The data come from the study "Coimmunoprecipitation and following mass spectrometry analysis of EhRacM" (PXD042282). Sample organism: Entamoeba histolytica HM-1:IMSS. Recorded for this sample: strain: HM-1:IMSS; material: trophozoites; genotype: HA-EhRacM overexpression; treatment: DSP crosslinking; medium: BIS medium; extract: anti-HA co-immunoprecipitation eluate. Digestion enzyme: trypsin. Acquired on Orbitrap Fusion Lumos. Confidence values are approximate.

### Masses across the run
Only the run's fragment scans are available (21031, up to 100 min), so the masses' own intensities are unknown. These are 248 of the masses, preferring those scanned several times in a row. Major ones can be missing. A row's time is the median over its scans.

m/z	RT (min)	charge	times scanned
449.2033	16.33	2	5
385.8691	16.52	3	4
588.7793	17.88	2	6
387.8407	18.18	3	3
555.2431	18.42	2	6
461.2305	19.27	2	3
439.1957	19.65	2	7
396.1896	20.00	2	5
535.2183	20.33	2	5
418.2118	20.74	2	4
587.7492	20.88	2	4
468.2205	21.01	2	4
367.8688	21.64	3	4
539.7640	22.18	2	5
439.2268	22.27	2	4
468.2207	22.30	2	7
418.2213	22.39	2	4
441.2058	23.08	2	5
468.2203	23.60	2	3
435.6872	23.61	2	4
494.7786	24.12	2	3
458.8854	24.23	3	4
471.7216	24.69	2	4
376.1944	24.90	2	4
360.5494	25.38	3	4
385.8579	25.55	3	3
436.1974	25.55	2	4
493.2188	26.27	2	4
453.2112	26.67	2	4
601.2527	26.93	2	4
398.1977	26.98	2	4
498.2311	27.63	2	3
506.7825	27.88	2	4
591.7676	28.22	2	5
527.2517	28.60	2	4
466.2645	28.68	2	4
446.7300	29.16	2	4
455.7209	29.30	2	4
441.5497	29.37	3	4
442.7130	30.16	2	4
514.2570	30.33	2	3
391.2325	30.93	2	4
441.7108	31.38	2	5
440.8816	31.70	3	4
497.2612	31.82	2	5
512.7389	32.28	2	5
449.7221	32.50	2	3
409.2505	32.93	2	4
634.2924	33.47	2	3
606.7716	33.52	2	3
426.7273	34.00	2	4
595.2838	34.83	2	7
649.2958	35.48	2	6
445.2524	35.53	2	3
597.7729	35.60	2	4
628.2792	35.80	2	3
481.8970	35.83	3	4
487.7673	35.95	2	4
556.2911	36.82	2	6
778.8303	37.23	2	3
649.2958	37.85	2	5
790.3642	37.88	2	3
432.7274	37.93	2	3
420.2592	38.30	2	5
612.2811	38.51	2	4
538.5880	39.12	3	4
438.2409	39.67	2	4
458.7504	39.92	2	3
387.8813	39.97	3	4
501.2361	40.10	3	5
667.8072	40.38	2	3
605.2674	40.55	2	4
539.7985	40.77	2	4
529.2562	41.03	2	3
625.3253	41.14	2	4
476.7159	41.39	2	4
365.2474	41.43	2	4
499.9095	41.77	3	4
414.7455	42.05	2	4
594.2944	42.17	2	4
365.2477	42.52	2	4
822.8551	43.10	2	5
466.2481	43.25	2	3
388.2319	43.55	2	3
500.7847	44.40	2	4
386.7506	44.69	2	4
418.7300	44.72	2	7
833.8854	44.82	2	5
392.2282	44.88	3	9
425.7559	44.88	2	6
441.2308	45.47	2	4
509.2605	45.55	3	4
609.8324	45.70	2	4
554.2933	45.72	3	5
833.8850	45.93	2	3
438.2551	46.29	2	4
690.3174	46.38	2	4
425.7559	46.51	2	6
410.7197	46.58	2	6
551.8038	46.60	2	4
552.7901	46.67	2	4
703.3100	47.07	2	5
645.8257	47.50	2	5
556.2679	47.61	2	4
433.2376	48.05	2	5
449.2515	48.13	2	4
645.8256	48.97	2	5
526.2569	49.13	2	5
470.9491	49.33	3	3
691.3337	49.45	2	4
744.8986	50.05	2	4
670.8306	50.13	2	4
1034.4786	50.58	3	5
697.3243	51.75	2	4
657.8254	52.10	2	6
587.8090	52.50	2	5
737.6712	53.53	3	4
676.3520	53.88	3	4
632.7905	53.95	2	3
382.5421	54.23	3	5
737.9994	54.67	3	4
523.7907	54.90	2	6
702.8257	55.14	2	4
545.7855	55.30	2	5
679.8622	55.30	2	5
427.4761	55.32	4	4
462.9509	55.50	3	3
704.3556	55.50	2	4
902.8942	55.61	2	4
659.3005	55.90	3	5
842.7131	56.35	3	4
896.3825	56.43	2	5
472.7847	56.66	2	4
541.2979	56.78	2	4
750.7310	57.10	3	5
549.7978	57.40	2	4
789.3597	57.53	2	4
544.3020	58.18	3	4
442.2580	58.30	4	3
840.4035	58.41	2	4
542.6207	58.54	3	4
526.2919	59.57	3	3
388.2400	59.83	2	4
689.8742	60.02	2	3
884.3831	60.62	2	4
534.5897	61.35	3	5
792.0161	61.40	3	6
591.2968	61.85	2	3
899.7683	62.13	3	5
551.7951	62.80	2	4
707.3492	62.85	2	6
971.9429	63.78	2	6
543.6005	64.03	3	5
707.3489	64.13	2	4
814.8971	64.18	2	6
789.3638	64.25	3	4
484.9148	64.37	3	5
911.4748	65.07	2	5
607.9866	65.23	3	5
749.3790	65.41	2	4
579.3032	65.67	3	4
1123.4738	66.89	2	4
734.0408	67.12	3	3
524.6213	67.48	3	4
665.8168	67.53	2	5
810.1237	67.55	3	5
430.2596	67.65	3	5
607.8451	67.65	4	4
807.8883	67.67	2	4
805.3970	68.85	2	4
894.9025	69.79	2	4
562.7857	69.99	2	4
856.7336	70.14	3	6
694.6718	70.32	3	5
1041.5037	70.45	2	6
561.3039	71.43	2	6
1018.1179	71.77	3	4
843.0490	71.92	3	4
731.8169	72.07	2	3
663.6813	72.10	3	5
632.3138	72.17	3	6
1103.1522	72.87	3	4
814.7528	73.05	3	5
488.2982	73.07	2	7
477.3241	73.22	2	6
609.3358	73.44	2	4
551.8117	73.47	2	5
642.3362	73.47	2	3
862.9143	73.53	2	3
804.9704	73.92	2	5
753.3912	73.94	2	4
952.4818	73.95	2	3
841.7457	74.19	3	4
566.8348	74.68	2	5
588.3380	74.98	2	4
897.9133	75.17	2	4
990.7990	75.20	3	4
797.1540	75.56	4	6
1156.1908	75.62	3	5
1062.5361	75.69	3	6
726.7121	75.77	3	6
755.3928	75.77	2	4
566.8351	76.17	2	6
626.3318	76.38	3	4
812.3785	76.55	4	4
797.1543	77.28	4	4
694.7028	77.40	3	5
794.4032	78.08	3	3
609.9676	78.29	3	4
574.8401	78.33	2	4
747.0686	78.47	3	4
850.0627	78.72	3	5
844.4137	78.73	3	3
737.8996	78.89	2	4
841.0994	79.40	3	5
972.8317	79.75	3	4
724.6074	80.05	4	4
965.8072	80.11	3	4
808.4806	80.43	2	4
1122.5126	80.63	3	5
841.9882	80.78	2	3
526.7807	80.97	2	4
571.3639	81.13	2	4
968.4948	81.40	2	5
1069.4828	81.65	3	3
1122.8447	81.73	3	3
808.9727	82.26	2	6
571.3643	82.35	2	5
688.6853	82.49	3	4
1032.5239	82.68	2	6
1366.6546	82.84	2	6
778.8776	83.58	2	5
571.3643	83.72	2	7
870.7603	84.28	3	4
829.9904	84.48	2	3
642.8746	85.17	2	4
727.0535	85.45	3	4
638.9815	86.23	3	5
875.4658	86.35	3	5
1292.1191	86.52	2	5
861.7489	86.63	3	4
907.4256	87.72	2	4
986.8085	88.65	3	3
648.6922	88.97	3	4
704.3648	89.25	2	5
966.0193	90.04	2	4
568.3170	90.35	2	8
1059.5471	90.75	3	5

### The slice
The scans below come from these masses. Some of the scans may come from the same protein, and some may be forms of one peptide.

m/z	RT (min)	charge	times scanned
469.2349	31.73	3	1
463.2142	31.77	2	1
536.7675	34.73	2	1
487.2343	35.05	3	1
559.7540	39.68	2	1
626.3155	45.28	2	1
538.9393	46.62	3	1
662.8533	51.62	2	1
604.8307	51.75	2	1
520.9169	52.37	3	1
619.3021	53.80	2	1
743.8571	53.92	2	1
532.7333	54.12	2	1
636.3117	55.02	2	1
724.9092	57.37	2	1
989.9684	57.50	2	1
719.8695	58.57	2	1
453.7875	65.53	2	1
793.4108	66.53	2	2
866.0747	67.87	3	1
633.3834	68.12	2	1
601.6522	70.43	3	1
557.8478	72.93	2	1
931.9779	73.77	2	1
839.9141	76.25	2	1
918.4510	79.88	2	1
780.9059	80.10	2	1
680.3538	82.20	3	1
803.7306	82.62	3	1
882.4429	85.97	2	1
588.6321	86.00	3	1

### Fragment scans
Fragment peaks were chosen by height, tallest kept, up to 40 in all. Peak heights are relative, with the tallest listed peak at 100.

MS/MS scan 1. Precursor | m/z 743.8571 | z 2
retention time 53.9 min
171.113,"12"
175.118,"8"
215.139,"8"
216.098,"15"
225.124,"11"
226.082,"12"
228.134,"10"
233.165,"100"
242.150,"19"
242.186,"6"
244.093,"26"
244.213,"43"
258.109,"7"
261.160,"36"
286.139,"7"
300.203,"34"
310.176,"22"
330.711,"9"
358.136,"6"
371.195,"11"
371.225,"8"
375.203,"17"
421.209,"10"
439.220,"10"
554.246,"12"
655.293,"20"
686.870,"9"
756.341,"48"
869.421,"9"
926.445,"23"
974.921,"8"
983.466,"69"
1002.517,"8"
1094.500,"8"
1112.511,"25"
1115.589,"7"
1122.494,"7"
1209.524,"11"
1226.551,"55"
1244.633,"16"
First choice: FLNEGGITTDEYK, very strong
Protein: p21-activated kinase (EHI_148280, A0A8U0WPI5)
Peaks accounted for:
310.176 → y2
439.220 → y3
554.246 → y4
655.293 → y5
756.341 → y6
869.421 → y7
926.445 → y8
983.466 → y9
1112.511 → y10
1226.551 → y11
261.160 → b2
375.203 → b3
421.209 → y3-H2O
1094.500 → y10-H2O
1209.524 → y11-NH3
233.165 → a2
171.113 → int(GI)
215.139 → int(IT)
216.098 → int(NE-CO)
226.082 → int(NE-H2O)
228.134 → int(LN)
244.093 → int(NE)
358.136 → int(NEGG)

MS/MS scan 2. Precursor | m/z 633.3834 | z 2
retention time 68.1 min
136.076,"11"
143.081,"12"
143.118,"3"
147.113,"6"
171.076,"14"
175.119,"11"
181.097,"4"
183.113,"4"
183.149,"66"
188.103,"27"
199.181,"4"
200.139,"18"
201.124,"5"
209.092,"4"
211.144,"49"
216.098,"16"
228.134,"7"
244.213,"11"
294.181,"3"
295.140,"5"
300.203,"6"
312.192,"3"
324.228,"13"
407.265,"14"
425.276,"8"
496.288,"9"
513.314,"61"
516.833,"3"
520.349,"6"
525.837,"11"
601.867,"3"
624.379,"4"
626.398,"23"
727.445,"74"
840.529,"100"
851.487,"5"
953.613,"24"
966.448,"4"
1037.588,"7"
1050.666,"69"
First choice: NTPILTIPLQR, very strong
Protein: p21-activated kinase (EHI_148280, A0A8U0WPI5)
Peaks accounted for:
175.119 → y1
513.314 → y4
626.398 → y5
727.445 → y6
840.529 → y7
953.613 → y8
1050.666 → y9
525.837 → y9++
216.098 → b2
496.288 → y4-NH3
516.833 → y9-H2O++
295.140 → b3-H2O
188.103 → a2
624.379 → prec-H2O++
183.149 → int(PI-CO)
211.144 → int(PI)
294.181 → int(TPI-H2O)
312.192 → int(TPI)
324.228 → int(PIL)
425.276 → int(TPIL)

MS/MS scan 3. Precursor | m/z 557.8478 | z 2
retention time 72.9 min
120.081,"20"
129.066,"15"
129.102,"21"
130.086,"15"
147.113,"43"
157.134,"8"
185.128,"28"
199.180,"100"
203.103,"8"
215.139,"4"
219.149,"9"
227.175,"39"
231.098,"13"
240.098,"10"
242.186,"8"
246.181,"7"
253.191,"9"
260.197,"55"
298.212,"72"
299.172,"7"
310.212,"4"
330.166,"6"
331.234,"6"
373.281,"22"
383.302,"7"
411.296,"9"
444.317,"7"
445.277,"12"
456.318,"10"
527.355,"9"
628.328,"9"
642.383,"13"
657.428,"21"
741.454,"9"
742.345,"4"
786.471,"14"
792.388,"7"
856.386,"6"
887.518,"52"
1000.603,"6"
First choice: LLFVDAPIVK, very strong
Protein: Uncharacterized protein (EHI_093830, C4LYH4)
Peaks accounted for:
147.113 → y1
246.181 → y2
456.318 → y4
527.355 → y5
642.383 → y6
741.454 → y7
227.175 → b2
129.102 → y1-H2O
130.086 → y1-NH3
199.180 → a2
310.212 → int(PIV)
120.081 → immonium F
Another precursor seems to contribute: LLTEVLNAIK, 2+, precursor 557.35. Ions: y2 260.197, y3 331.234, y4 445.277, y6 657.428, y7 786.471, y8 887.518, y9 1000.603

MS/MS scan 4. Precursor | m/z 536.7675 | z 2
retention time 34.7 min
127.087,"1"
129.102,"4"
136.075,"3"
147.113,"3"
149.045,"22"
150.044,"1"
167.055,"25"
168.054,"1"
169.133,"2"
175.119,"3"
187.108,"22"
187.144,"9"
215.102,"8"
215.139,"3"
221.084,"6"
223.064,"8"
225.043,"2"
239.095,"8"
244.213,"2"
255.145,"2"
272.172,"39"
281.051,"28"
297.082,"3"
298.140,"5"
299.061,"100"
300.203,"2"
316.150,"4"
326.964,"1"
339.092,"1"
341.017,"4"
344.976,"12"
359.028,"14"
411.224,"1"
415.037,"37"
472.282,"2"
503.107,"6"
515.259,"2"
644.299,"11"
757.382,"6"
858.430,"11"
First choice: DVTIEQDPR, very strong
Protein: p21-activated kinase (EHI_148280, A0A8U0WPI5)
Peaks accounted for:
175.119 → y1
272.172 → y2
515.259 → y4
644.299 → y5
757.382 → y6
858.430 → y7
215.102 → b2
316.150 → b3
255.145 → y2-NH3
298.140 → b3-H2O
411.224 → b4-H2O
187.108 → a2

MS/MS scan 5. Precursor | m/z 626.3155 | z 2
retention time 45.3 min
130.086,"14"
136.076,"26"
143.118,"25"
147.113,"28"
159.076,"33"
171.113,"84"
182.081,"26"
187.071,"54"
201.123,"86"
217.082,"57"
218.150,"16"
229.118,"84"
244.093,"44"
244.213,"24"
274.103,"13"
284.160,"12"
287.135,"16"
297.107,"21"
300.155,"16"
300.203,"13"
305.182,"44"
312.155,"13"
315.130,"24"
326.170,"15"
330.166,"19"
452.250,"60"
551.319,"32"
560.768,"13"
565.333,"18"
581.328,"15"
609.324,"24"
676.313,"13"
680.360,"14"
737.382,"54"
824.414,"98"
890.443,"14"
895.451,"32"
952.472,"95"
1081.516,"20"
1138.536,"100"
First choice: IGEGASGEVFSAK, very strong
Protein: p21-activated kinase (EHI_148280, A0A8U0WPI5)
Peaks accounted for:
147.113 → y1
218.150 → y2
305.182 → y3
452.250 → y4
551.319 → y5
680.360 → y6
737.382 → y7
824.414 → y8
895.451 → y9
952.472 → y10
1081.516 → y11
1138.536 → y12
171.113 → b2
300.155 → b3
130.086 → y1-NH3
201.123 → y2-NH3
560.768 → y12-H2O++
143.118 → a2
159.076 → int(AS)
187.071 → int(GE)
229.118 → int(EV)
244.093 → int(GEG)
274.103 → int(SGE)
315.130 → int(GEGA)

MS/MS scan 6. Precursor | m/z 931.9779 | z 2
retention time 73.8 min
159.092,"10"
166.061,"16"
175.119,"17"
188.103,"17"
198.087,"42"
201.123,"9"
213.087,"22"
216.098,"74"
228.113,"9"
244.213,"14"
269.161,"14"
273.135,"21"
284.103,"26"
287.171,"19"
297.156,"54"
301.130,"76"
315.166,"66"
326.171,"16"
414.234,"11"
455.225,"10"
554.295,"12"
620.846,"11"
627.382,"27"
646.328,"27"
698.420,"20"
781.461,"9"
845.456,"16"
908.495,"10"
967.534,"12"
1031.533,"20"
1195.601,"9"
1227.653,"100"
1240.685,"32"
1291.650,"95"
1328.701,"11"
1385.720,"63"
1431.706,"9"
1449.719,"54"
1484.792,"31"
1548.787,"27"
First choice: NTVVGTPYWM[Oxidation]APELIR, very strong
Protein: p21-activated kinase (EHI_148280, A0A8U0WPI5)
Peaks accounted for:
175.119 → y1
627.382 → y5
698.420 → y6
845.456 → y7
1031.533 → y8
1291.650 → y10
646.328 → y10++
1449.719 → y12
1548.787 → y13
216.098 → b2
315.166 → b3
414.234 → b4
781.461 → y7-CH4SO
967.534 → y8-CH4SO
1227.653 → y10-CH4SO
1328.701 → y11-CH4SO
1385.720 → y12-CH4SO
1431.706 → y12-H2O
1484.792 → y13-CH4SO
198.087 → b2-H2O
297.156 → b3-H2O
554.295 → b6-H2O
188.103 → a2
287.171 → a3
201.123 → int(TV)
159.092 → immonium W

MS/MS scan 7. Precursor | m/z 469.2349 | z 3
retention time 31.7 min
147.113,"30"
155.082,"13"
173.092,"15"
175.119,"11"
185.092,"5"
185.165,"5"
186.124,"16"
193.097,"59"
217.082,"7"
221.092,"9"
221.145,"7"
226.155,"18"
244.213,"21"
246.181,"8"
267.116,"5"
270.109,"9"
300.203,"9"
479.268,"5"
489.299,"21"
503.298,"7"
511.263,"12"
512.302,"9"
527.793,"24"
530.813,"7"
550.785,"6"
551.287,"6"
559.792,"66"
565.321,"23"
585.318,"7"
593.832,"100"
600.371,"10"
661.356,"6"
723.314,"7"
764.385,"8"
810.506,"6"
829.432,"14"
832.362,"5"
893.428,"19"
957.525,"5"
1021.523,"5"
First choice: ATDPKEEEM[Oxidation]IVK, very strong
Protein: Protein phosphatase domain-containing protein (EHI_186950, C4LVR2)
Peaks accounted for:
147.113 → y1
246.181 → y2
764.385 → y6
893.428 → y7
1021.523 → y8
511.263 → y8++
559.792 → y9++
173.092 → b2
829.432 → y7-CH4SO
957.525 → y8-CH4SO
479.268 → y8-CH4SO++
527.793 → y9-CH4SO++
550.785 → y9-H2O++
155.082 → b2-H2O
270.109 → b3-H2O
551.287 → y9-H2O++ isotope

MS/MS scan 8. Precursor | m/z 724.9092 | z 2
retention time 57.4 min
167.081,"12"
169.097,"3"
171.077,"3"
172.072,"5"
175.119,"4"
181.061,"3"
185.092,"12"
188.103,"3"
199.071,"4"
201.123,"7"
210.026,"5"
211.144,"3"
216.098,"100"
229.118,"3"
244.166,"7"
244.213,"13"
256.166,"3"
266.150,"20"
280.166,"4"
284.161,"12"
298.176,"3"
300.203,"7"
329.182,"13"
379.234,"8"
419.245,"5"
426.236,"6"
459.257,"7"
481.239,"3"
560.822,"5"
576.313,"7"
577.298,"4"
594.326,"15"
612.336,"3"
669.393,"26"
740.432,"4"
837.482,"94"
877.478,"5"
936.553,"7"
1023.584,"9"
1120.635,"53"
First choice: TNLPSVPAPISQPK, very strong
Protein: p21-activated kinase (EHI_148280, A0A8U0WPI5)
Peaks accounted for:
244.166 → y2
459.257 → y4
669.393 → y6
740.432 → y7
837.482 → y8
419.245 → y8++
936.553 → y9
1023.584 → y10
1120.635 → y11
560.822 → y11++
216.098 → b2
329.182 → b3
426.236 → b4
612.336 → b6
877.478 → b9
199.071 → b2-NH3
594.326 → b6-H2O
188.103 → a2
167.081 → int(PS-H2O)
169.097 → int(PA)
185.092 → int(PS)
201.123 → int(IS)
211.144 → int(LP)
266.150 → int(PAP)
280.166 → int(LPS-H2O)
284.161 → int(PSV)
298.176 → int(LPS)
379.234 → int(PAPI)

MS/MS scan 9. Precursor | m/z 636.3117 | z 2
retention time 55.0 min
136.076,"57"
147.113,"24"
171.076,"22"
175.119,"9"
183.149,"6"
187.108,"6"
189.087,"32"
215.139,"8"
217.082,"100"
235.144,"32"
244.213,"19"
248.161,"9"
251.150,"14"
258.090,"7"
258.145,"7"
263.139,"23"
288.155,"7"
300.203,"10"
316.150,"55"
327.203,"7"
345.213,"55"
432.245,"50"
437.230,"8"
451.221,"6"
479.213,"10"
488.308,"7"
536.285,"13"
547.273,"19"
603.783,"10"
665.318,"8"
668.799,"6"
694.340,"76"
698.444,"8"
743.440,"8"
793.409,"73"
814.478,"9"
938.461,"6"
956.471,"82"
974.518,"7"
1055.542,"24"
First choice: TDVYVFDSPTK, very strong
Protein: p21-activated kinase (EHI_148280, A0A8U0WPI5)
Peaks accounted for:
147.113 → y1
248.161 → y2
345.213 → y3
432.245 → y4
547.273 → y5
694.340 → y6
793.409 → y7
956.471 → y8
1055.542 → y9
217.082 → b2
316.150 → b3
479.213 → b4
327.203 → y3-H2O
938.461 → y8-H2O
189.087 → a2
288.155 → a3
451.221 → a4
235.144 → int(VY-CO)
263.139 → int(VY)
136.076 → immonium Y

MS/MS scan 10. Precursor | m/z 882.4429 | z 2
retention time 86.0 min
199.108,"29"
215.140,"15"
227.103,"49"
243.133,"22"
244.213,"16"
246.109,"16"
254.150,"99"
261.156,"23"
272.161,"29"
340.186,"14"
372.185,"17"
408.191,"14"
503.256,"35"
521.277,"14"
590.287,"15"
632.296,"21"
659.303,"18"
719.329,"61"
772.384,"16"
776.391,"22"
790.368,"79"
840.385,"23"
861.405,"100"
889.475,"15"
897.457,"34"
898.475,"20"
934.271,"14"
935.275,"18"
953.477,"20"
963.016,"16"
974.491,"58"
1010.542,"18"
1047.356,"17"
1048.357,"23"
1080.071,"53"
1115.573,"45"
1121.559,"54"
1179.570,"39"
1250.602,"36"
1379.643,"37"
First choice: GTLLEEFLAASENQNK, very strong
Protein: SPRY domain-containing protein (EHI_025470, C4M334)
Peaks accounted for:
261.156 → y2
503.256 → y4
632.296 → y5
719.329 → y6
790.368 → y7
861.405 → y8
974.491 → y9
1121.559 → y10
1250.602 → y11
1379.643 → y12
272.161 → b3
372.185 → y3-NH3
254.150 → b3-H2O
772.384 → b7-H2O
215.140 → int(TL)
243.133 → int(LE)

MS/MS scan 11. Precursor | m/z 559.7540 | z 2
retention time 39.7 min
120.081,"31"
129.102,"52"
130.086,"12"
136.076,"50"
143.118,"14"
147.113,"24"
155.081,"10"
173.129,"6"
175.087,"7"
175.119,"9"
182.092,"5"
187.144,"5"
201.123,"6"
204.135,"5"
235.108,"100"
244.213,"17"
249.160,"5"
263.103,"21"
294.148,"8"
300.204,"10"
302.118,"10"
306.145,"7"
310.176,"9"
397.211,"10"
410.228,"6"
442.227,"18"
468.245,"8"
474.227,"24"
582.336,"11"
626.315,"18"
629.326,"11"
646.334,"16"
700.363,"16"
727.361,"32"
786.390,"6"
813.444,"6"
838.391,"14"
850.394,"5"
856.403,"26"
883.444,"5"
First choice: DFETGTASYK, very strong
Protein: Uncharacterized protein (EHI_098000, C4M497)
Peaks accounted for:
147.113 → y1
310.176 → y2
397.211 → y3
468.245 → y4
626.315 → y6
727.361 → y7
856.403 → y8
263.103 → b2
129.102 → y1-H2O
130.086 → y1-NH3
838.391 → y8-H2O
235.108 → a2
120.081 → immonium F
136.076 → immonium Y

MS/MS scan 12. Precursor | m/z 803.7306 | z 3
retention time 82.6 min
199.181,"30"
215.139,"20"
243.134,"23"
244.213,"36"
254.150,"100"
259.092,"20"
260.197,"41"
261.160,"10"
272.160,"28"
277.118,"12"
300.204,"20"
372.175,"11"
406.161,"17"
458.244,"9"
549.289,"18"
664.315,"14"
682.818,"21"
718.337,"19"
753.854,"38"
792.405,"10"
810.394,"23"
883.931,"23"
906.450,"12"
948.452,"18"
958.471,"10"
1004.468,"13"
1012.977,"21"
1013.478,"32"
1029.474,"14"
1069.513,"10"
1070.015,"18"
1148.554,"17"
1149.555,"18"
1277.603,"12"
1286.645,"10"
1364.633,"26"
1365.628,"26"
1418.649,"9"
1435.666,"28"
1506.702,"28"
Compared with scan 10, this peptide measures about 645.30 Da heavier. The peaks in common include scan 10's b3. Moved by the same mass: scan 10's y2 to 906.450 (y8 here), y4 to 1148.554 (y10 here), y5 to 1277.603 (y11 here), y6 to 1364.633 (y12 here), y7 to 1435.666 (y13 here).
First choice: GTLLEEFLAASENQNKDSSDLK, very strong
Protein: SPRY domain-containing protein (EHI_025470, C4M334)
Peaks accounted for:
260.197 → y2
549.289 → y5
664.315 → y6
792.405 → y7
906.450 → y8
1148.554 → y10
1277.603 → y11
1364.633 → y12
682.818 → y12++
1435.666 → y13
718.337 → y13++
1506.702 → y14
753.854 → y14++
810.394 → y15++
883.931 → y16++
948.452 → y17++
1012.977 → y18++
1069.513 → y19++
272.160 → b3
1418.649 → y13-NH3
1004.468 → y18-NH3++
254.150 → b3-H2O
215.139 → int(TL)
243.134 → int(LE)
259.092 → int(EE)
261.160 → int(FL)
277.118 → int(EF)
372.175 → int(LEE)
406.161 → int(EEF)
1013.478 → y18++ isotope
1070.015 → y19++ isotope
1149.555 → y10 isotope
1365.628 → y12 isotope

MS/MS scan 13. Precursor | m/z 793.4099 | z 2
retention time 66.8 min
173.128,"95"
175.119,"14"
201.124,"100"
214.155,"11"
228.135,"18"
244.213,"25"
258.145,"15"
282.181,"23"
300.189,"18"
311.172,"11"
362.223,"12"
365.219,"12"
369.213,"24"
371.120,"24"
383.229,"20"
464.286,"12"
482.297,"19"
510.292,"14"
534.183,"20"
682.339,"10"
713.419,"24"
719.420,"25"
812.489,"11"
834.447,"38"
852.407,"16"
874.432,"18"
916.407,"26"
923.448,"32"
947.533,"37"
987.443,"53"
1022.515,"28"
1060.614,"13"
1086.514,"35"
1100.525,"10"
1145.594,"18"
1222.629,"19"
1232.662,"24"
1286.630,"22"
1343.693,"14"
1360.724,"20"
First choice: TVVSLVASM[Oxidation]GDSYLK, very strong
Protein: p21-activated kinase (EHI_148280, A0A8U0WPI5)
Peaks accounted for:
510.292 → y4
682.339 → y6
916.407 → y8
987.443 → y9
1086.514 → y10
1286.630 → y12
201.124 → b2
300.189 → b3
852.407 → y8-CH4SO
923.448 → y9-CH4SO
1022.515 → y10-CH4SO
1222.629 → y12-CH4SO
282.181 → b3-H2O
369.213 → b4-H2O
482.297 → b5-H2O
173.128 → a2
258.145 → int(VAS)

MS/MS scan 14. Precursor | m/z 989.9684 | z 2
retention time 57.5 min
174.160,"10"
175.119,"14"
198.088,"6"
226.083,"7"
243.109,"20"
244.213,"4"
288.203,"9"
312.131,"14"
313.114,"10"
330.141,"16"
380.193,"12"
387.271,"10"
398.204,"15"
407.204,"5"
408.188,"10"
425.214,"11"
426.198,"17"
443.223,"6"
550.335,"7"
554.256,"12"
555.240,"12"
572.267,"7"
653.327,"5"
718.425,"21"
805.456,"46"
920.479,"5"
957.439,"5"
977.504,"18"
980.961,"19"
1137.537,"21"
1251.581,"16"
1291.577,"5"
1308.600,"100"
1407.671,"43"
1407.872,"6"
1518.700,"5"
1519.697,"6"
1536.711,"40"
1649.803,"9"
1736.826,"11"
First choice: QNSIEVGNC[Carbamidomethyl]GDSPAYVIR, very strong
Protein: Protein phosphatase domain-containing protein (EHI_186950, C4LVR2)
Peaks accounted for:
175.119 → y1
288.203 → y2
387.271 → y3
550.335 → y4
718.425 → y6
805.456 → y7
920.479 → y8
977.504 → y9
1137.537 → y10
1251.581 → y11
1308.600 → y12
1407.671 → y13
1536.711 → y14
1649.803 → y15
1736.826 → y16
243.109 → b2
330.141 → b3
443.223 → b4
572.267 → b5
1291.577 → y12-NH3
1518.700 → y14-H2O
1519.697 → y14-NH3
226.083 → b2-NH3
312.131 → b3-H2O
313.114 → b3-NH3
425.214 → b4-H2O
426.198 → b4-NH3
554.256 → b5-H2O
555.240 → b5-NH3
653.327 → b6-H2O
980.961 → prec-H2O++

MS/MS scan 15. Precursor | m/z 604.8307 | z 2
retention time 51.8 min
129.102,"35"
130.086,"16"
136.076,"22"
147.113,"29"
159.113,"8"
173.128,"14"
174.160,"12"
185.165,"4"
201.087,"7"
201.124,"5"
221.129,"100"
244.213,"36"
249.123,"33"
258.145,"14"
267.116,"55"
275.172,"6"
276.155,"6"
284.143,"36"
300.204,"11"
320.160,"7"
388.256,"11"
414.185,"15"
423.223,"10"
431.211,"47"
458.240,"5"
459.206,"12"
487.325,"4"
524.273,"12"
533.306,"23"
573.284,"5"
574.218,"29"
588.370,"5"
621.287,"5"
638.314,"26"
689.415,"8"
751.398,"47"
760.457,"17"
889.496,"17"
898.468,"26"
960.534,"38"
First choice: TFAEATTVLQK, very strong
Protein: SPRY domain-containing protein (EHI_025470, C4M334)
Peaks accounted for:
147.113 → y1
275.172 → y2
388.256 → y3
487.325 → y4
588.370 → y5
689.415 → y6
760.457 → y7
889.496 → y8
960.534 → y9
249.123 → b2
320.160 → b3
621.287 → b6
129.102 → y1-H2O
130.086 → y1-NH3
258.145 → y2-NH3
221.129 → a2

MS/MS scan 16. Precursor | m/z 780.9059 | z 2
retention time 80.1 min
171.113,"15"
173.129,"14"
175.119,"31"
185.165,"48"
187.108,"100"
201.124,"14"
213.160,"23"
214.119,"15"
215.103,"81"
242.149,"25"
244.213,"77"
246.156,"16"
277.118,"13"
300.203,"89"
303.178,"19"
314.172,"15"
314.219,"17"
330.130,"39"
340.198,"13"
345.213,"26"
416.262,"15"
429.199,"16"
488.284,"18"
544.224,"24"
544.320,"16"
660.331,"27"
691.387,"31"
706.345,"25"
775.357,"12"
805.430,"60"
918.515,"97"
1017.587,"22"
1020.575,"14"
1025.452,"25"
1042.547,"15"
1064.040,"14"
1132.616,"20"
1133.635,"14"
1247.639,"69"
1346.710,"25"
First choice: DVVDDVLNFQIQR, very strong
Protein: p21-activated kinase (EHI_148280, A0A8U0WPI5)
Peaks accounted for:
175.119 → y1
303.178 → y2
416.262 → y3
544.320 → y4
691.387 → y5
805.430 → y6
918.515 → y7
1017.587 → y8
1132.616 → y9
1247.639 → y10
1346.710 → y11
215.103 → b2
314.172 → b3
429.199 → b4
544.224 → b5
187.108 → a2
185.165 → int(VL-CO)
213.160 → int(VL)
242.149 → int(QI)
330.130 → int(VDD)

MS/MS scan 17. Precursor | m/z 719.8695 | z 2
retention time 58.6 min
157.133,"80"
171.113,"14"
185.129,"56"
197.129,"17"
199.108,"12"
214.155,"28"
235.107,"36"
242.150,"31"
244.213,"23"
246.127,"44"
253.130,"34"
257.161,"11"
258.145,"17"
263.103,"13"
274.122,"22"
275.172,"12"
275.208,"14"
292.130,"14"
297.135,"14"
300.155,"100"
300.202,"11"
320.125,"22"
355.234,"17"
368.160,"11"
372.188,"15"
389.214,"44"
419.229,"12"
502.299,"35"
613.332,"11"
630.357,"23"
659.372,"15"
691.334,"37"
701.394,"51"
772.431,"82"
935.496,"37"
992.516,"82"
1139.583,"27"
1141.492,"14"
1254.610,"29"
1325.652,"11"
First choice: LADFGYAAQLNQK, very strong
Protein: p21-activated kinase (EHI_148280, A0A8U0WPI5)
Peaks accounted for:
275.172 → y2
389.214 → y3
502.299 → y4
630.357 → y5
701.394 → y6
772.431 → y7
935.496 → y8
992.516 → y9
1139.583 → y10
1254.610 → y11
1325.652 → y12
185.129 → b2
300.155 → b3
257.161 → y2-H2O
258.145 → y2-NH3
372.188 → y3-NH3
613.332 → y5-NH3
157.133 → a2
214.155 → int(QL-CO)
235.107 → int(YA)
242.150 → int(QL)
263.103 → int(DF)
292.130 → int(GYA)
320.125 → int(DFG)
368.160 → int(FGY)

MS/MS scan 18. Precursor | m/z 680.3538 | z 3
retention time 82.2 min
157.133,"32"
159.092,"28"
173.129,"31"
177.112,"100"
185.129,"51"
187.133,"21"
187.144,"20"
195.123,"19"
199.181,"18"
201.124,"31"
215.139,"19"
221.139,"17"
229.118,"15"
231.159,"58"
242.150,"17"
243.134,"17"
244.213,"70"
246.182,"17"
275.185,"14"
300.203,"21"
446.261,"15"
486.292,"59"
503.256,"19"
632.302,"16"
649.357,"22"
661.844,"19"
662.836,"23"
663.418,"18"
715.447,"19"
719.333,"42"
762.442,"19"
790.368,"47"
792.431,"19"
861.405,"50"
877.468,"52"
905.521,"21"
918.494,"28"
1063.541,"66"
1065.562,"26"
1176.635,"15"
Against scan 10, the neutral mass is about 275.17 Da heavier. Shared peaks include that scan's y4, y5, y6, y7 and y8.
First choice: FKGTLLEEFLAASENQNK, strong
Protein: SPRY domain-containing protein (EHI_025470, C4M334)
Peaks accounted for:
503.256 → y4
632.302 → y5
719.333 → y6
790.368 → y7
861.405 → y8
918.494 → b8
1065.562 → b9
Another precursor seems to contribute: ALIWDLYPIEK, 2+, precursor 680.88. Ions: b2 185.129, y4 486.292, y5 649.357, y6 762.442, y7 877.468, y8 1063.541, y9 1176.635

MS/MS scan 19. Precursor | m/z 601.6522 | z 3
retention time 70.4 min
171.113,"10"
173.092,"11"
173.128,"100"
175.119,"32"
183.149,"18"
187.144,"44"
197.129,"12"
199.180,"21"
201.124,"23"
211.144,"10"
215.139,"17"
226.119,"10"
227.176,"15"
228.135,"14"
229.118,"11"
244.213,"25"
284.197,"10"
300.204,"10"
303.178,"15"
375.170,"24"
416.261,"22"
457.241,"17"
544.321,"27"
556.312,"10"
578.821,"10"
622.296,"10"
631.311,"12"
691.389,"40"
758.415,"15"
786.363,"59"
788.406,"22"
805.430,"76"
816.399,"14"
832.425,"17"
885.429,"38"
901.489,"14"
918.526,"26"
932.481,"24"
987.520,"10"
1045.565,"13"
Against scan 16, the neutral mass is about 242.14 Da heavier. The peaks in common include scan 16's y1, y2, y3, y4, y5, y6 and y7. Moved by the same mass: scan 16's b2 to 457.241 (b4 here), b3 to 556.312 (b5 here), b5 to 786.363 (b7 here).
First choice: NKDVVDDVLNFQIQR, very strong
Protein: p21-activated kinase (EHI_148280, A0A8U0WPI5)
Peaks accounted for:
175.119 → y1
303.178 → y2
416.261 → y3
544.321 → y4
691.389 → y5
805.430 → y6
918.526 → y7
457.241 → b4
556.312 → b5
786.363 → b7
885.429 → b8
788.406 → y6-NH3
901.489 → y7-NH3
226.119 → b2-NH3
228.135 → int(LN)

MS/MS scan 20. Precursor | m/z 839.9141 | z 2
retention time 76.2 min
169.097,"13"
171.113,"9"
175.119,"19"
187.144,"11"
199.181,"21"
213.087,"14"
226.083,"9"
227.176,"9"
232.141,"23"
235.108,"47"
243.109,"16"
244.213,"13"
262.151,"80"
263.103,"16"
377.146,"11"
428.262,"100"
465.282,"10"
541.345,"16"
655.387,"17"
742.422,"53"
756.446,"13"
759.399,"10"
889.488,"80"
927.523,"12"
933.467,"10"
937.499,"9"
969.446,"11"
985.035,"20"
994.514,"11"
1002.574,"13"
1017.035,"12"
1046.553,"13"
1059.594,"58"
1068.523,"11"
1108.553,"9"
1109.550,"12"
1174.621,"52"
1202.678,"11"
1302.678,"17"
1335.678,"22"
First choice: DFNQDGLFSNLPVGR, very strong
Protein: Uncharacterized protein (EHI_098000, C4M497)
Peaks accounted for:
175.119 → y1
232.141 → y2
428.262 → y4
541.345 → y5
655.387 → y6
742.422 → y7
889.488 → y8
1002.574 → y9
1059.594 → y10
1174.621 → y11
1302.678 → y12
263.103 → b2
377.146 → b3
235.108 → a2
171.113 → int(GL)
243.109 → int(NQ)

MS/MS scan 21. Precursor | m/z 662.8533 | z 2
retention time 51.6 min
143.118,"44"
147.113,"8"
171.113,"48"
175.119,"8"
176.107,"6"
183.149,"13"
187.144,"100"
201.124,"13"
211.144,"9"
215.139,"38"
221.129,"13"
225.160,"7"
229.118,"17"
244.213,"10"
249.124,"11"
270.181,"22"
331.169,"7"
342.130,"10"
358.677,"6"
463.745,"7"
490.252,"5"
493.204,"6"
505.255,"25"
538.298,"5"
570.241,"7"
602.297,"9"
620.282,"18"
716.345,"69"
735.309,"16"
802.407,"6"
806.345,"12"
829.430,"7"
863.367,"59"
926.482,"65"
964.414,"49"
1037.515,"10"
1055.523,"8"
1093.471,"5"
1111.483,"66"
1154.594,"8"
First choice: AVVEPLPEDVEK, very strong
Protein: p21-activated kinase (EHI_148280, A0A8U0WPI5)
Peaks accounted for:
147.113 → y1
490.252 → y4
716.345 → y6
358.677 → y6++
829.430 → y7
926.482 → y8
463.745 → y8++
1055.523 → y9
1154.594 → y10
171.113 → b2
270.181 → b3
1037.515 → y9-H2O
143.118 → a2
342.130 → int(PED)
570.241 → int(PEDVE)
Another precursor seems to contribute: TIFTGADDGC[Carbamidomethyl]IR, 2+, precursor 663.31. Ions: y1 175.119, b2 215.139, y4 505.255, y5 620.282, y6 735.309, y7 806.345, y8 863.367, y9 964.414, y10 1111.483

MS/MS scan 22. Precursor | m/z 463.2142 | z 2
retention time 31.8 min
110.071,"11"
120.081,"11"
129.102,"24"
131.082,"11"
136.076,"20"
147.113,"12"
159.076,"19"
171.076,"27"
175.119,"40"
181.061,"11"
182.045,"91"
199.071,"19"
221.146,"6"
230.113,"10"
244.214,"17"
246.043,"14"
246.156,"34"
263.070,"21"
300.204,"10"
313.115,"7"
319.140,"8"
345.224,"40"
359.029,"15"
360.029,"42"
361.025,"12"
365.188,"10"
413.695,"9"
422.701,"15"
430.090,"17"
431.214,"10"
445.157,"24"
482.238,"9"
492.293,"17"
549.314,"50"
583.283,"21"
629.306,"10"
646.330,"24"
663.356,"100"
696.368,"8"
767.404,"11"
First choice: DM[Oxidation]NGFVAR, very strong
Protein: p21-activated kinase (EHI_148280, A0A8U0WPI5)
Peaks accounted for:
175.119 → y1
246.156 → y2
345.224 → y3
492.293 → y4
549.314 → y5
663.356 → y6
263.070 → b2
646.330 → y6-NH3
199.071 → b2-CH4SO
313.115 → b3-CH4SO
431.214 → prec-CH4SO++
319.140 → int(NGF)
120.081 → immonium F

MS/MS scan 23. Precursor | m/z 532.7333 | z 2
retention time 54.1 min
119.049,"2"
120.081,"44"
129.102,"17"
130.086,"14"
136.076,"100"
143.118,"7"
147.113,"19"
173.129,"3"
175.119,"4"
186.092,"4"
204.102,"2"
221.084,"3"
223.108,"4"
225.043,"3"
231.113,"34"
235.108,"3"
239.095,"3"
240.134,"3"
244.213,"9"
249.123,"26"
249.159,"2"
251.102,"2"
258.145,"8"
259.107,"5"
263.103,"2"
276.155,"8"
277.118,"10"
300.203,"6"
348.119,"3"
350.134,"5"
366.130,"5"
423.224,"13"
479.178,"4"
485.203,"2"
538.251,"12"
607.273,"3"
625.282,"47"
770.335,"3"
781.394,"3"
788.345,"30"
First choice: EFYSDFEK, very strong
Protein: p21-activated kinase (EHI_148280, A0A8U0WPI5)
Peaks accounted for:
147.113 → y1
276.155 → y2
423.224 → y3
538.251 → y4
625.282 → y5
788.345 → y6
277.118 → b2
129.102 → y1-H2O
130.086 → y1-NH3
258.145 → y2-H2O
607.273 → y5-H2O
770.335 → y6-H2O
259.107 → b2-H2O
249.123 → a2
223.108 → int(YS-CO)
235.108 → int(DF-CO)
251.102 → int(YS)
263.103 → int(DF)
348.119 → int(YSD-H2O)
350.134 → int(SDF)
366.130 → int(YSD)
479.178 → int(SDFE)
120.081 → immonium F
136.076 → immonium Y

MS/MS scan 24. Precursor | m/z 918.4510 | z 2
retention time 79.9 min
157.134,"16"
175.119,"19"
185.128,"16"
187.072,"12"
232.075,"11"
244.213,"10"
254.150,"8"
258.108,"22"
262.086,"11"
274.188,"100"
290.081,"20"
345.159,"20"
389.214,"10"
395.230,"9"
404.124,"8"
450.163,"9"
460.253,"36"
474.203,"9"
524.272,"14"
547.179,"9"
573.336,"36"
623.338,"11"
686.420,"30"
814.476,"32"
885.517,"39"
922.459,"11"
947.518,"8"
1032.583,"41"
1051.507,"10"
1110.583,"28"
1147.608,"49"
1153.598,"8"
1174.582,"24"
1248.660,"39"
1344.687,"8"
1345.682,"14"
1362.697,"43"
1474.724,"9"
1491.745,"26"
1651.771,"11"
First choice: IAC[Carbamidomethyl]ENTDFAQLIADVR, very strong
Protein: p21-activated kinase (EHI_148280, A0A8U0WPI5)
Peaks accounted for:
175.119 → y1
274.188 → y2
389.214 → y3
460.253 → y4
573.336 → y5
686.420 → y6
814.476 → y7
885.517 → y8
1032.583 → y9
1147.608 → y10
1248.660 → y11
1362.697 → y12
1491.745 → y13
1651.771 → y14
185.128 → b2
345.159 → b3
474.203 → b4
1344.687 → y12-H2O
1345.682 → y12-NH3
1474.724 → y13-NH3
157.134 → a2
187.072 → int(AD)
232.075 → int(AC[Carbamidomethyl])
262.086 → int(C[Carbamidomethyl]E-CO)
290.081 → int(C[Carbamidomethyl]E)
404.124 → int(C[Carbamidomethyl]EN)
Another precursor seems to contribute: YGNDNVYQM[Oxidation]IVETFK, 2+, precursor 918.93. Ions: y3 395.230, b4 450.163, y4 524.272, y5 623.338, y9 1174.582

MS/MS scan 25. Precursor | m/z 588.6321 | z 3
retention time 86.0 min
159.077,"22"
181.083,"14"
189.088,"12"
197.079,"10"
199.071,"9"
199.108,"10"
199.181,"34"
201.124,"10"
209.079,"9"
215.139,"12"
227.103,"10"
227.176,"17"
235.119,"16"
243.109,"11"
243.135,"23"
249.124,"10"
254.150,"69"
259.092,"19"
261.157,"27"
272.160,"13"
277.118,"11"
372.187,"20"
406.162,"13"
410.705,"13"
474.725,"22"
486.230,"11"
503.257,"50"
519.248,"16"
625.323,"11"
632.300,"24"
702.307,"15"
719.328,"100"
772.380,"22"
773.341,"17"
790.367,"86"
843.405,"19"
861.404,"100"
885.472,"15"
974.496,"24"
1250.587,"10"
Same neutral mass as scan 10, in a different charge state and at about the same time. The peaks in common include scan 10's y2, y4, y5, y6, y7, y8, y9 and y11.
First choice: GTLLEEFLAASENQNK, very strong
Protein: SPRY domain-containing protein (EHI_025470, C4M334)
Peaks accounted for:
261.157 → y2
503.257 → y4
632.300 → y5
719.328 → y6
790.367 → y7
861.404 → y8
974.496 → y9
1250.587 → y11
159.077 → b2
272.160 → b3
372.187 → y3-NH3
486.230 → y4-NH3
702.307 → y6-NH3
773.341 → y7-NH3
843.405 → y8-H2O
254.150 → b3-H2O
625.323 → b6-H2O
772.380 → b7-H2O
885.472 → b8-H2O
199.181 → int(LL-CO)
215.139 → int(TL)
227.176 → int(LL)
243.109 → int(NQ)
243.135 → int(LE)
249.124 → int(EF-CO)
259.092 → int(EE)
277.118 → int(EF)
406.162 → int(EEF)
519.248 → int(LEEF)

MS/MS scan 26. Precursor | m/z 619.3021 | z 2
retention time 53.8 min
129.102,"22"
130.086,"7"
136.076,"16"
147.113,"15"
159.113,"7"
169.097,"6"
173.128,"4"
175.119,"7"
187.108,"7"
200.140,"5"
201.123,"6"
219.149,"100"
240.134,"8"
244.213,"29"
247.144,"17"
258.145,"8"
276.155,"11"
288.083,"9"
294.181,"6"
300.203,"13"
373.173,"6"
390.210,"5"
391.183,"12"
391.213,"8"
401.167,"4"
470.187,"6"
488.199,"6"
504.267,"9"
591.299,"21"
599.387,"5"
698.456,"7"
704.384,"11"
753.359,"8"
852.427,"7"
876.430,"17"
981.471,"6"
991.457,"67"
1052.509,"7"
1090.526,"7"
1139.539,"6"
First choice: FVDGDISLDEK, very strong
Protein: SPRY domain-containing protein (EHI_025470, C4M334)
Peaks accounted for:
147.113 → y1
276.155 → y2
391.183 → y3
504.267 → y4
591.299 → y5
704.384 → y6
876.430 → y8
991.457 → y9
1090.526 → y10
247.144 → b2
129.102 → y1-H2O
130.086 → y1-NH3
258.145 → y2-H2O
373.173 → y3-H2O
219.149 → a2
173.128 → int(IS-CO)
201.123 → int(IS)
288.083 → int(DGD)
401.167 → int(DGDI)

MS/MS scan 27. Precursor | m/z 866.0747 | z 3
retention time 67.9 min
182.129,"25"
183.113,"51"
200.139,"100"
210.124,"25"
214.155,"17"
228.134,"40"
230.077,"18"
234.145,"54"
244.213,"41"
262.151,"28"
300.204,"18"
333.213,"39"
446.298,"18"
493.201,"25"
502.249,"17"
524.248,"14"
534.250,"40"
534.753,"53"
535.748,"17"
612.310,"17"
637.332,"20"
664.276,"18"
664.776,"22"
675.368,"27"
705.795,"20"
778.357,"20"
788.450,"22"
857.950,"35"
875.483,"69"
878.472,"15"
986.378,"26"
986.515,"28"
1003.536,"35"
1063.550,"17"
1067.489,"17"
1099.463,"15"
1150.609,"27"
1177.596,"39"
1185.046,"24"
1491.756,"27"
First choice: QVYGSC[Carbamidomethyl]HGNINDTFQSLNDIVSK, strong
Protein: Protein phosphatase domain-containing protein (EHI_186950, C4LVR2)
Peaks accounted for:
234.145 → y2
333.213 → y3
446.298 → y4
675.368 → y6
788.450 → y7
875.483 → y8
1003.536 → y9
1150.609 → y10
1185.046 → y21++
228.134 → b2
986.515 → y9-NH3
210.124 → b2-H2O
986.378 → b9-NH3
493.201 → b9-H2O++
1099.463 → b10-NH3
664.276 → b12-H2O++
664.776 → b12-NH3++
200.139 → a2
230.077 → int(ND)

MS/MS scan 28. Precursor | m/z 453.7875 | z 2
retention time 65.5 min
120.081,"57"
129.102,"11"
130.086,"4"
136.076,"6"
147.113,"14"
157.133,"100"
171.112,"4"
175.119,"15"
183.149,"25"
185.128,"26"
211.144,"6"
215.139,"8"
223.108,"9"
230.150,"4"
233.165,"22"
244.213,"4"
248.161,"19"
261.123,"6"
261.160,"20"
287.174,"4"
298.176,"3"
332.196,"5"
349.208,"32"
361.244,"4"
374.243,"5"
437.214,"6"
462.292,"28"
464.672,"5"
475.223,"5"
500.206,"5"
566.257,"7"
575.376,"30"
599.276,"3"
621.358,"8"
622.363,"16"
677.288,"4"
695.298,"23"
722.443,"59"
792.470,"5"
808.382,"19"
First choice: ALFLITTK, very strong
Protein: p21-activated kinase (EHI_148280, A0A8U0WPI5)
Peaks accounted for:
147.113 → y1
248.161 → y2
349.208 → y3
462.292 → y4
575.376 → y5
722.443 → y6
185.128 → b2
332.196 → b3
129.102 → y1-H2O
130.086 → y1-NH3
230.150 → y2-H2O
157.133 → a2
215.139 → int(IT)
233.165 → int(LF-CO)
261.160 → int(LF)
374.243 → int(LFL)
120.081 → immonium F

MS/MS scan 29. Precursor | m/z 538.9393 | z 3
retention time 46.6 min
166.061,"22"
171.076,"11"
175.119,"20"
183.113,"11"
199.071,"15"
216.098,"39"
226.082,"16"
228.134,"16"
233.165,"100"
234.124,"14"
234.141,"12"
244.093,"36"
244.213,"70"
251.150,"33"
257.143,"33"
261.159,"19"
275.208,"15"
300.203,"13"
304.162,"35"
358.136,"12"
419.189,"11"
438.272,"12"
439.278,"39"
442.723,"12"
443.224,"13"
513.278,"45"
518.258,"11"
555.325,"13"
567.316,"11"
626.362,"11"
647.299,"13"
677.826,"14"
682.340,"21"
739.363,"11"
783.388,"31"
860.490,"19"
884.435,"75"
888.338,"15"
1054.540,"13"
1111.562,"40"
Relative to scan 1, the neutral mass is about 128.10 Da heavier. Shared peaks include scan 1's b2. Moved by the same mass: that scan's y2 to 438.272 (y3 here), y3 to 567.316 (y4 here), y4 to 682.340 (y5 here), y5 to 783.388 (y6 here), y6 to 884.435 (y7 here).
First choice: FLNEGGITTDEYKK, very strong
Protein: p21-activated kinase (EHI_148280, A0A8U0WPI5)
Peaks accounted for:
275.208 → y2
438.272 → y3
567.316 → y4
682.340 → y5
783.388 → y6
884.435 → y7
442.723 → y7++
1054.540 → y9
1111.562 → y10
677.826 → y12++
261.159 → b2
233.165 → a2
226.082 → int(EGG-H2O)
228.134 → int(GGI)
244.093 → int(EGG)
358.136 → int(NEGG)
443.224 → y7++ isotope

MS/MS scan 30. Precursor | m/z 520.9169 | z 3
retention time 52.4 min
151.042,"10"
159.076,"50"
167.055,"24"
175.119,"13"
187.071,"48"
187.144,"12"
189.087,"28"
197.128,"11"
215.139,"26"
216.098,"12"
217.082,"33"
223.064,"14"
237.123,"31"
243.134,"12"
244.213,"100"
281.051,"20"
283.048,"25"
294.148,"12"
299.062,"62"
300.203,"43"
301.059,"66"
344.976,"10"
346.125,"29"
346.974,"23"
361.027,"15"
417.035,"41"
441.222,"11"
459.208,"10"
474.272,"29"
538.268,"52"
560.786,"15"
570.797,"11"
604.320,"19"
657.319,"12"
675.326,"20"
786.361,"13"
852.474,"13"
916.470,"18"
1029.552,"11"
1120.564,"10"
First choice: ADSEELLQHPFM[Oxidation]K, very strong
Protein: p21-activated kinase (EHI_148280, A0A8U0WPI5)
Peaks accounted for:
294.148 → y2
538.268 → y4
675.326 → y5
916.470 → y7
1029.552 → y8
187.071 → b2
474.272 → y4-CH4SO
786.361 → y6-NH3
852.474 → y7-CH4SO
570.797 → y9-H2O++
159.076 → a2
346.125 → int(SEE)
459.208 → int(SEEL)

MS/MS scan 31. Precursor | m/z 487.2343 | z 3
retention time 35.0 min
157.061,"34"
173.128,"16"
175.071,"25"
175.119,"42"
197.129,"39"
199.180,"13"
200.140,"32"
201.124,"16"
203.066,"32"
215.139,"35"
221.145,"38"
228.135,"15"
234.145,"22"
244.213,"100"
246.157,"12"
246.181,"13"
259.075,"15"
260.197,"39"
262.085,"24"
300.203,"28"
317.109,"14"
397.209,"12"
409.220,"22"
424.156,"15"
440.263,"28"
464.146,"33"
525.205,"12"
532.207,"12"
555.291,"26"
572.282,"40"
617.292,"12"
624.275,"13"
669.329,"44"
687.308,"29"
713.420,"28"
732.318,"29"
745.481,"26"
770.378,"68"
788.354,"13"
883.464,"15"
First choice: SDNM[Oxidation]LLTNDGHVK, very strong
Protein: p21-activated kinase (EHI_148280, A0A8U0WPI5)
Peaks accounted for:
246.181 → y2
440.263 → y4
555.291 → y5
669.329 → y6
770.378 → y7
883.464 → y8
203.066 → b2
317.109 → b3
464.146 → b4
175.071 → a2
424.156 → int(NDGH)

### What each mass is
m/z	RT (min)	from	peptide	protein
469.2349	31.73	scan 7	ATDPKEEEM[Oxidation]IVK	Protein phosphatase domain-containing protein (C4LVR2)
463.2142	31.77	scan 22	DM[Oxidation]NGFVAR	p21-activated kinase (A0A8U0WPI5)
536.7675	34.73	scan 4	DVTIEQDPR	p21-activated kinase (A0A8U0WPI5)
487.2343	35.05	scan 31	SDNM[Oxidation]LLTNDGHVK	p21-activated kinase (A0A8U0WPI5)
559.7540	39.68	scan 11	DFETGTASYK	Uncharacterized protein (C4M497)
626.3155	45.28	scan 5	IGEGASGEVFSAK	p21-activated kinase (A0A8U0WPI5)
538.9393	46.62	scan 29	FLNEGGITTDEYKK	p21-activated kinase (A0A8U0WPI5)
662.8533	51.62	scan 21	AVVEPLPEDVEK	p21-activated kinase (A0A8U0WPI5)
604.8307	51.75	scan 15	TFAEATTVLQK	SPRY domain-containing protein (C4M334)
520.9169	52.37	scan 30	ADSEELLQHPFM[Oxidation]K	p21-activated kinase (A0A8U0WPI5)
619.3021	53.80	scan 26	FVDGDISLDEK	SPRY domain-containing protein (C4M334)
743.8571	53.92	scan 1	FLNEGGITTDEYK	p21-activated kinase (A0A8U0WPI5)
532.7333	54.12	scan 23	EFYSDFEK	p21-activated kinase (A0A8U0WPI5)
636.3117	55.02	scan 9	TDVYVFDSPTK	p21-activated kinase (A0A8U0WPI5)
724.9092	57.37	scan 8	TNLPSVPAPISQPK	p21-activated kinase (A0A8U0WPI5)
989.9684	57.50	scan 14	QNSIEVGNC[Carbamidomethyl]GDSPAYVIR	Protein phosphatase domain-containing protein (C4LVR2)
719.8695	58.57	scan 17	LADFGYAAQLNQK	p21-activated kinase (A0A8U0WPI5)
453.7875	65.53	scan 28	ALFLITTK	p21-activated kinase (A0A8U0WPI5)
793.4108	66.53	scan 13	TVVSLVASM[Oxidation]GDSYLK	p21-activated kinase (A0A8U0WPI5)
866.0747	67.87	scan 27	QVYGSC[Carbamidomethyl]HGNINDTFQSLNDIVSK	Protein phosphatase domain-containing protein (C4LVR2)
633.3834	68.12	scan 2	NTPILTIPLQR	p21-activated kinase (A0A8U0WPI5)
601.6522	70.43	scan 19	NKDVVDDVLNFQIQR	p21-activated kinase (A0A8U0WPI5)
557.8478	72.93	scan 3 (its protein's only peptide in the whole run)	LLFVDAPIVK	Uncharacterized protein (C4LYH4) (rests on one peptide)
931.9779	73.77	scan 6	NTVVGTPYWM[Oxidation]APELIR	p21-activated kinase (A0A8U0WPI5)
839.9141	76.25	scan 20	DFNQDGLFSNLPVGR	Uncharacterized protein (C4M497)
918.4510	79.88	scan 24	IAC[Carbamidomethyl]ENTDFAQLIADVR	p21-activated kinase (A0A8U0WPI5)
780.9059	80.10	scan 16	DVVDDVLNFQIQR	p21-activated kinase (A0A8U0WPI5)
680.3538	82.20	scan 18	FKGTLLEEFLAASENQNK	SPRY domain-containing protein (C4M334)
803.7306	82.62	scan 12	GTLLEEFLAASENQNKDSSDLK	SPRY domain-containing protein (C4M334)
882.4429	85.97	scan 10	GTLLEEFLAASENQNK	SPRY domain-containing protein (C4M334)
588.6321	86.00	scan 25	GTLLEEFLAASENQNK	SPRY domain-containing protein (C4M334)

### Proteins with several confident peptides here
- Scans 1, 2, 4, 5, 6, 8, 9, 13, 16, 17, 19, 21, 22, 23, 24, 28, 29, 30 and 31: 19 peptides of p21-activated kinase (EHI_148280, A0A8U0WPI5). These scans cover residues 14-50, 115-143, 148-161, 165-176, 181-210, 318-343, 348-363, 398-405, 419-426 and 436-464 of its 467 residues.
- Scans 7, 14 and 27: 3 peptides of Protein phosphatase domain-containing protein (EHI_186950, C4LVR2). These scans cover residues 138-160, 175-192 and 206-217 of its 320 residues.
- Scans 10, 12, 15, 18, 25 and 26: 5 peptides of SPRY domain-containing protein (EHI_025470, C4M334). These scans cover residues 157-167, 174-197 and 308-318 of its 512 residues.
- Scans 11 and 20: 2 peptides of Uncharacterized protein (EHI_098000, C4M497). These scans cover residues 106-115 and 175-189 of its 293 residues.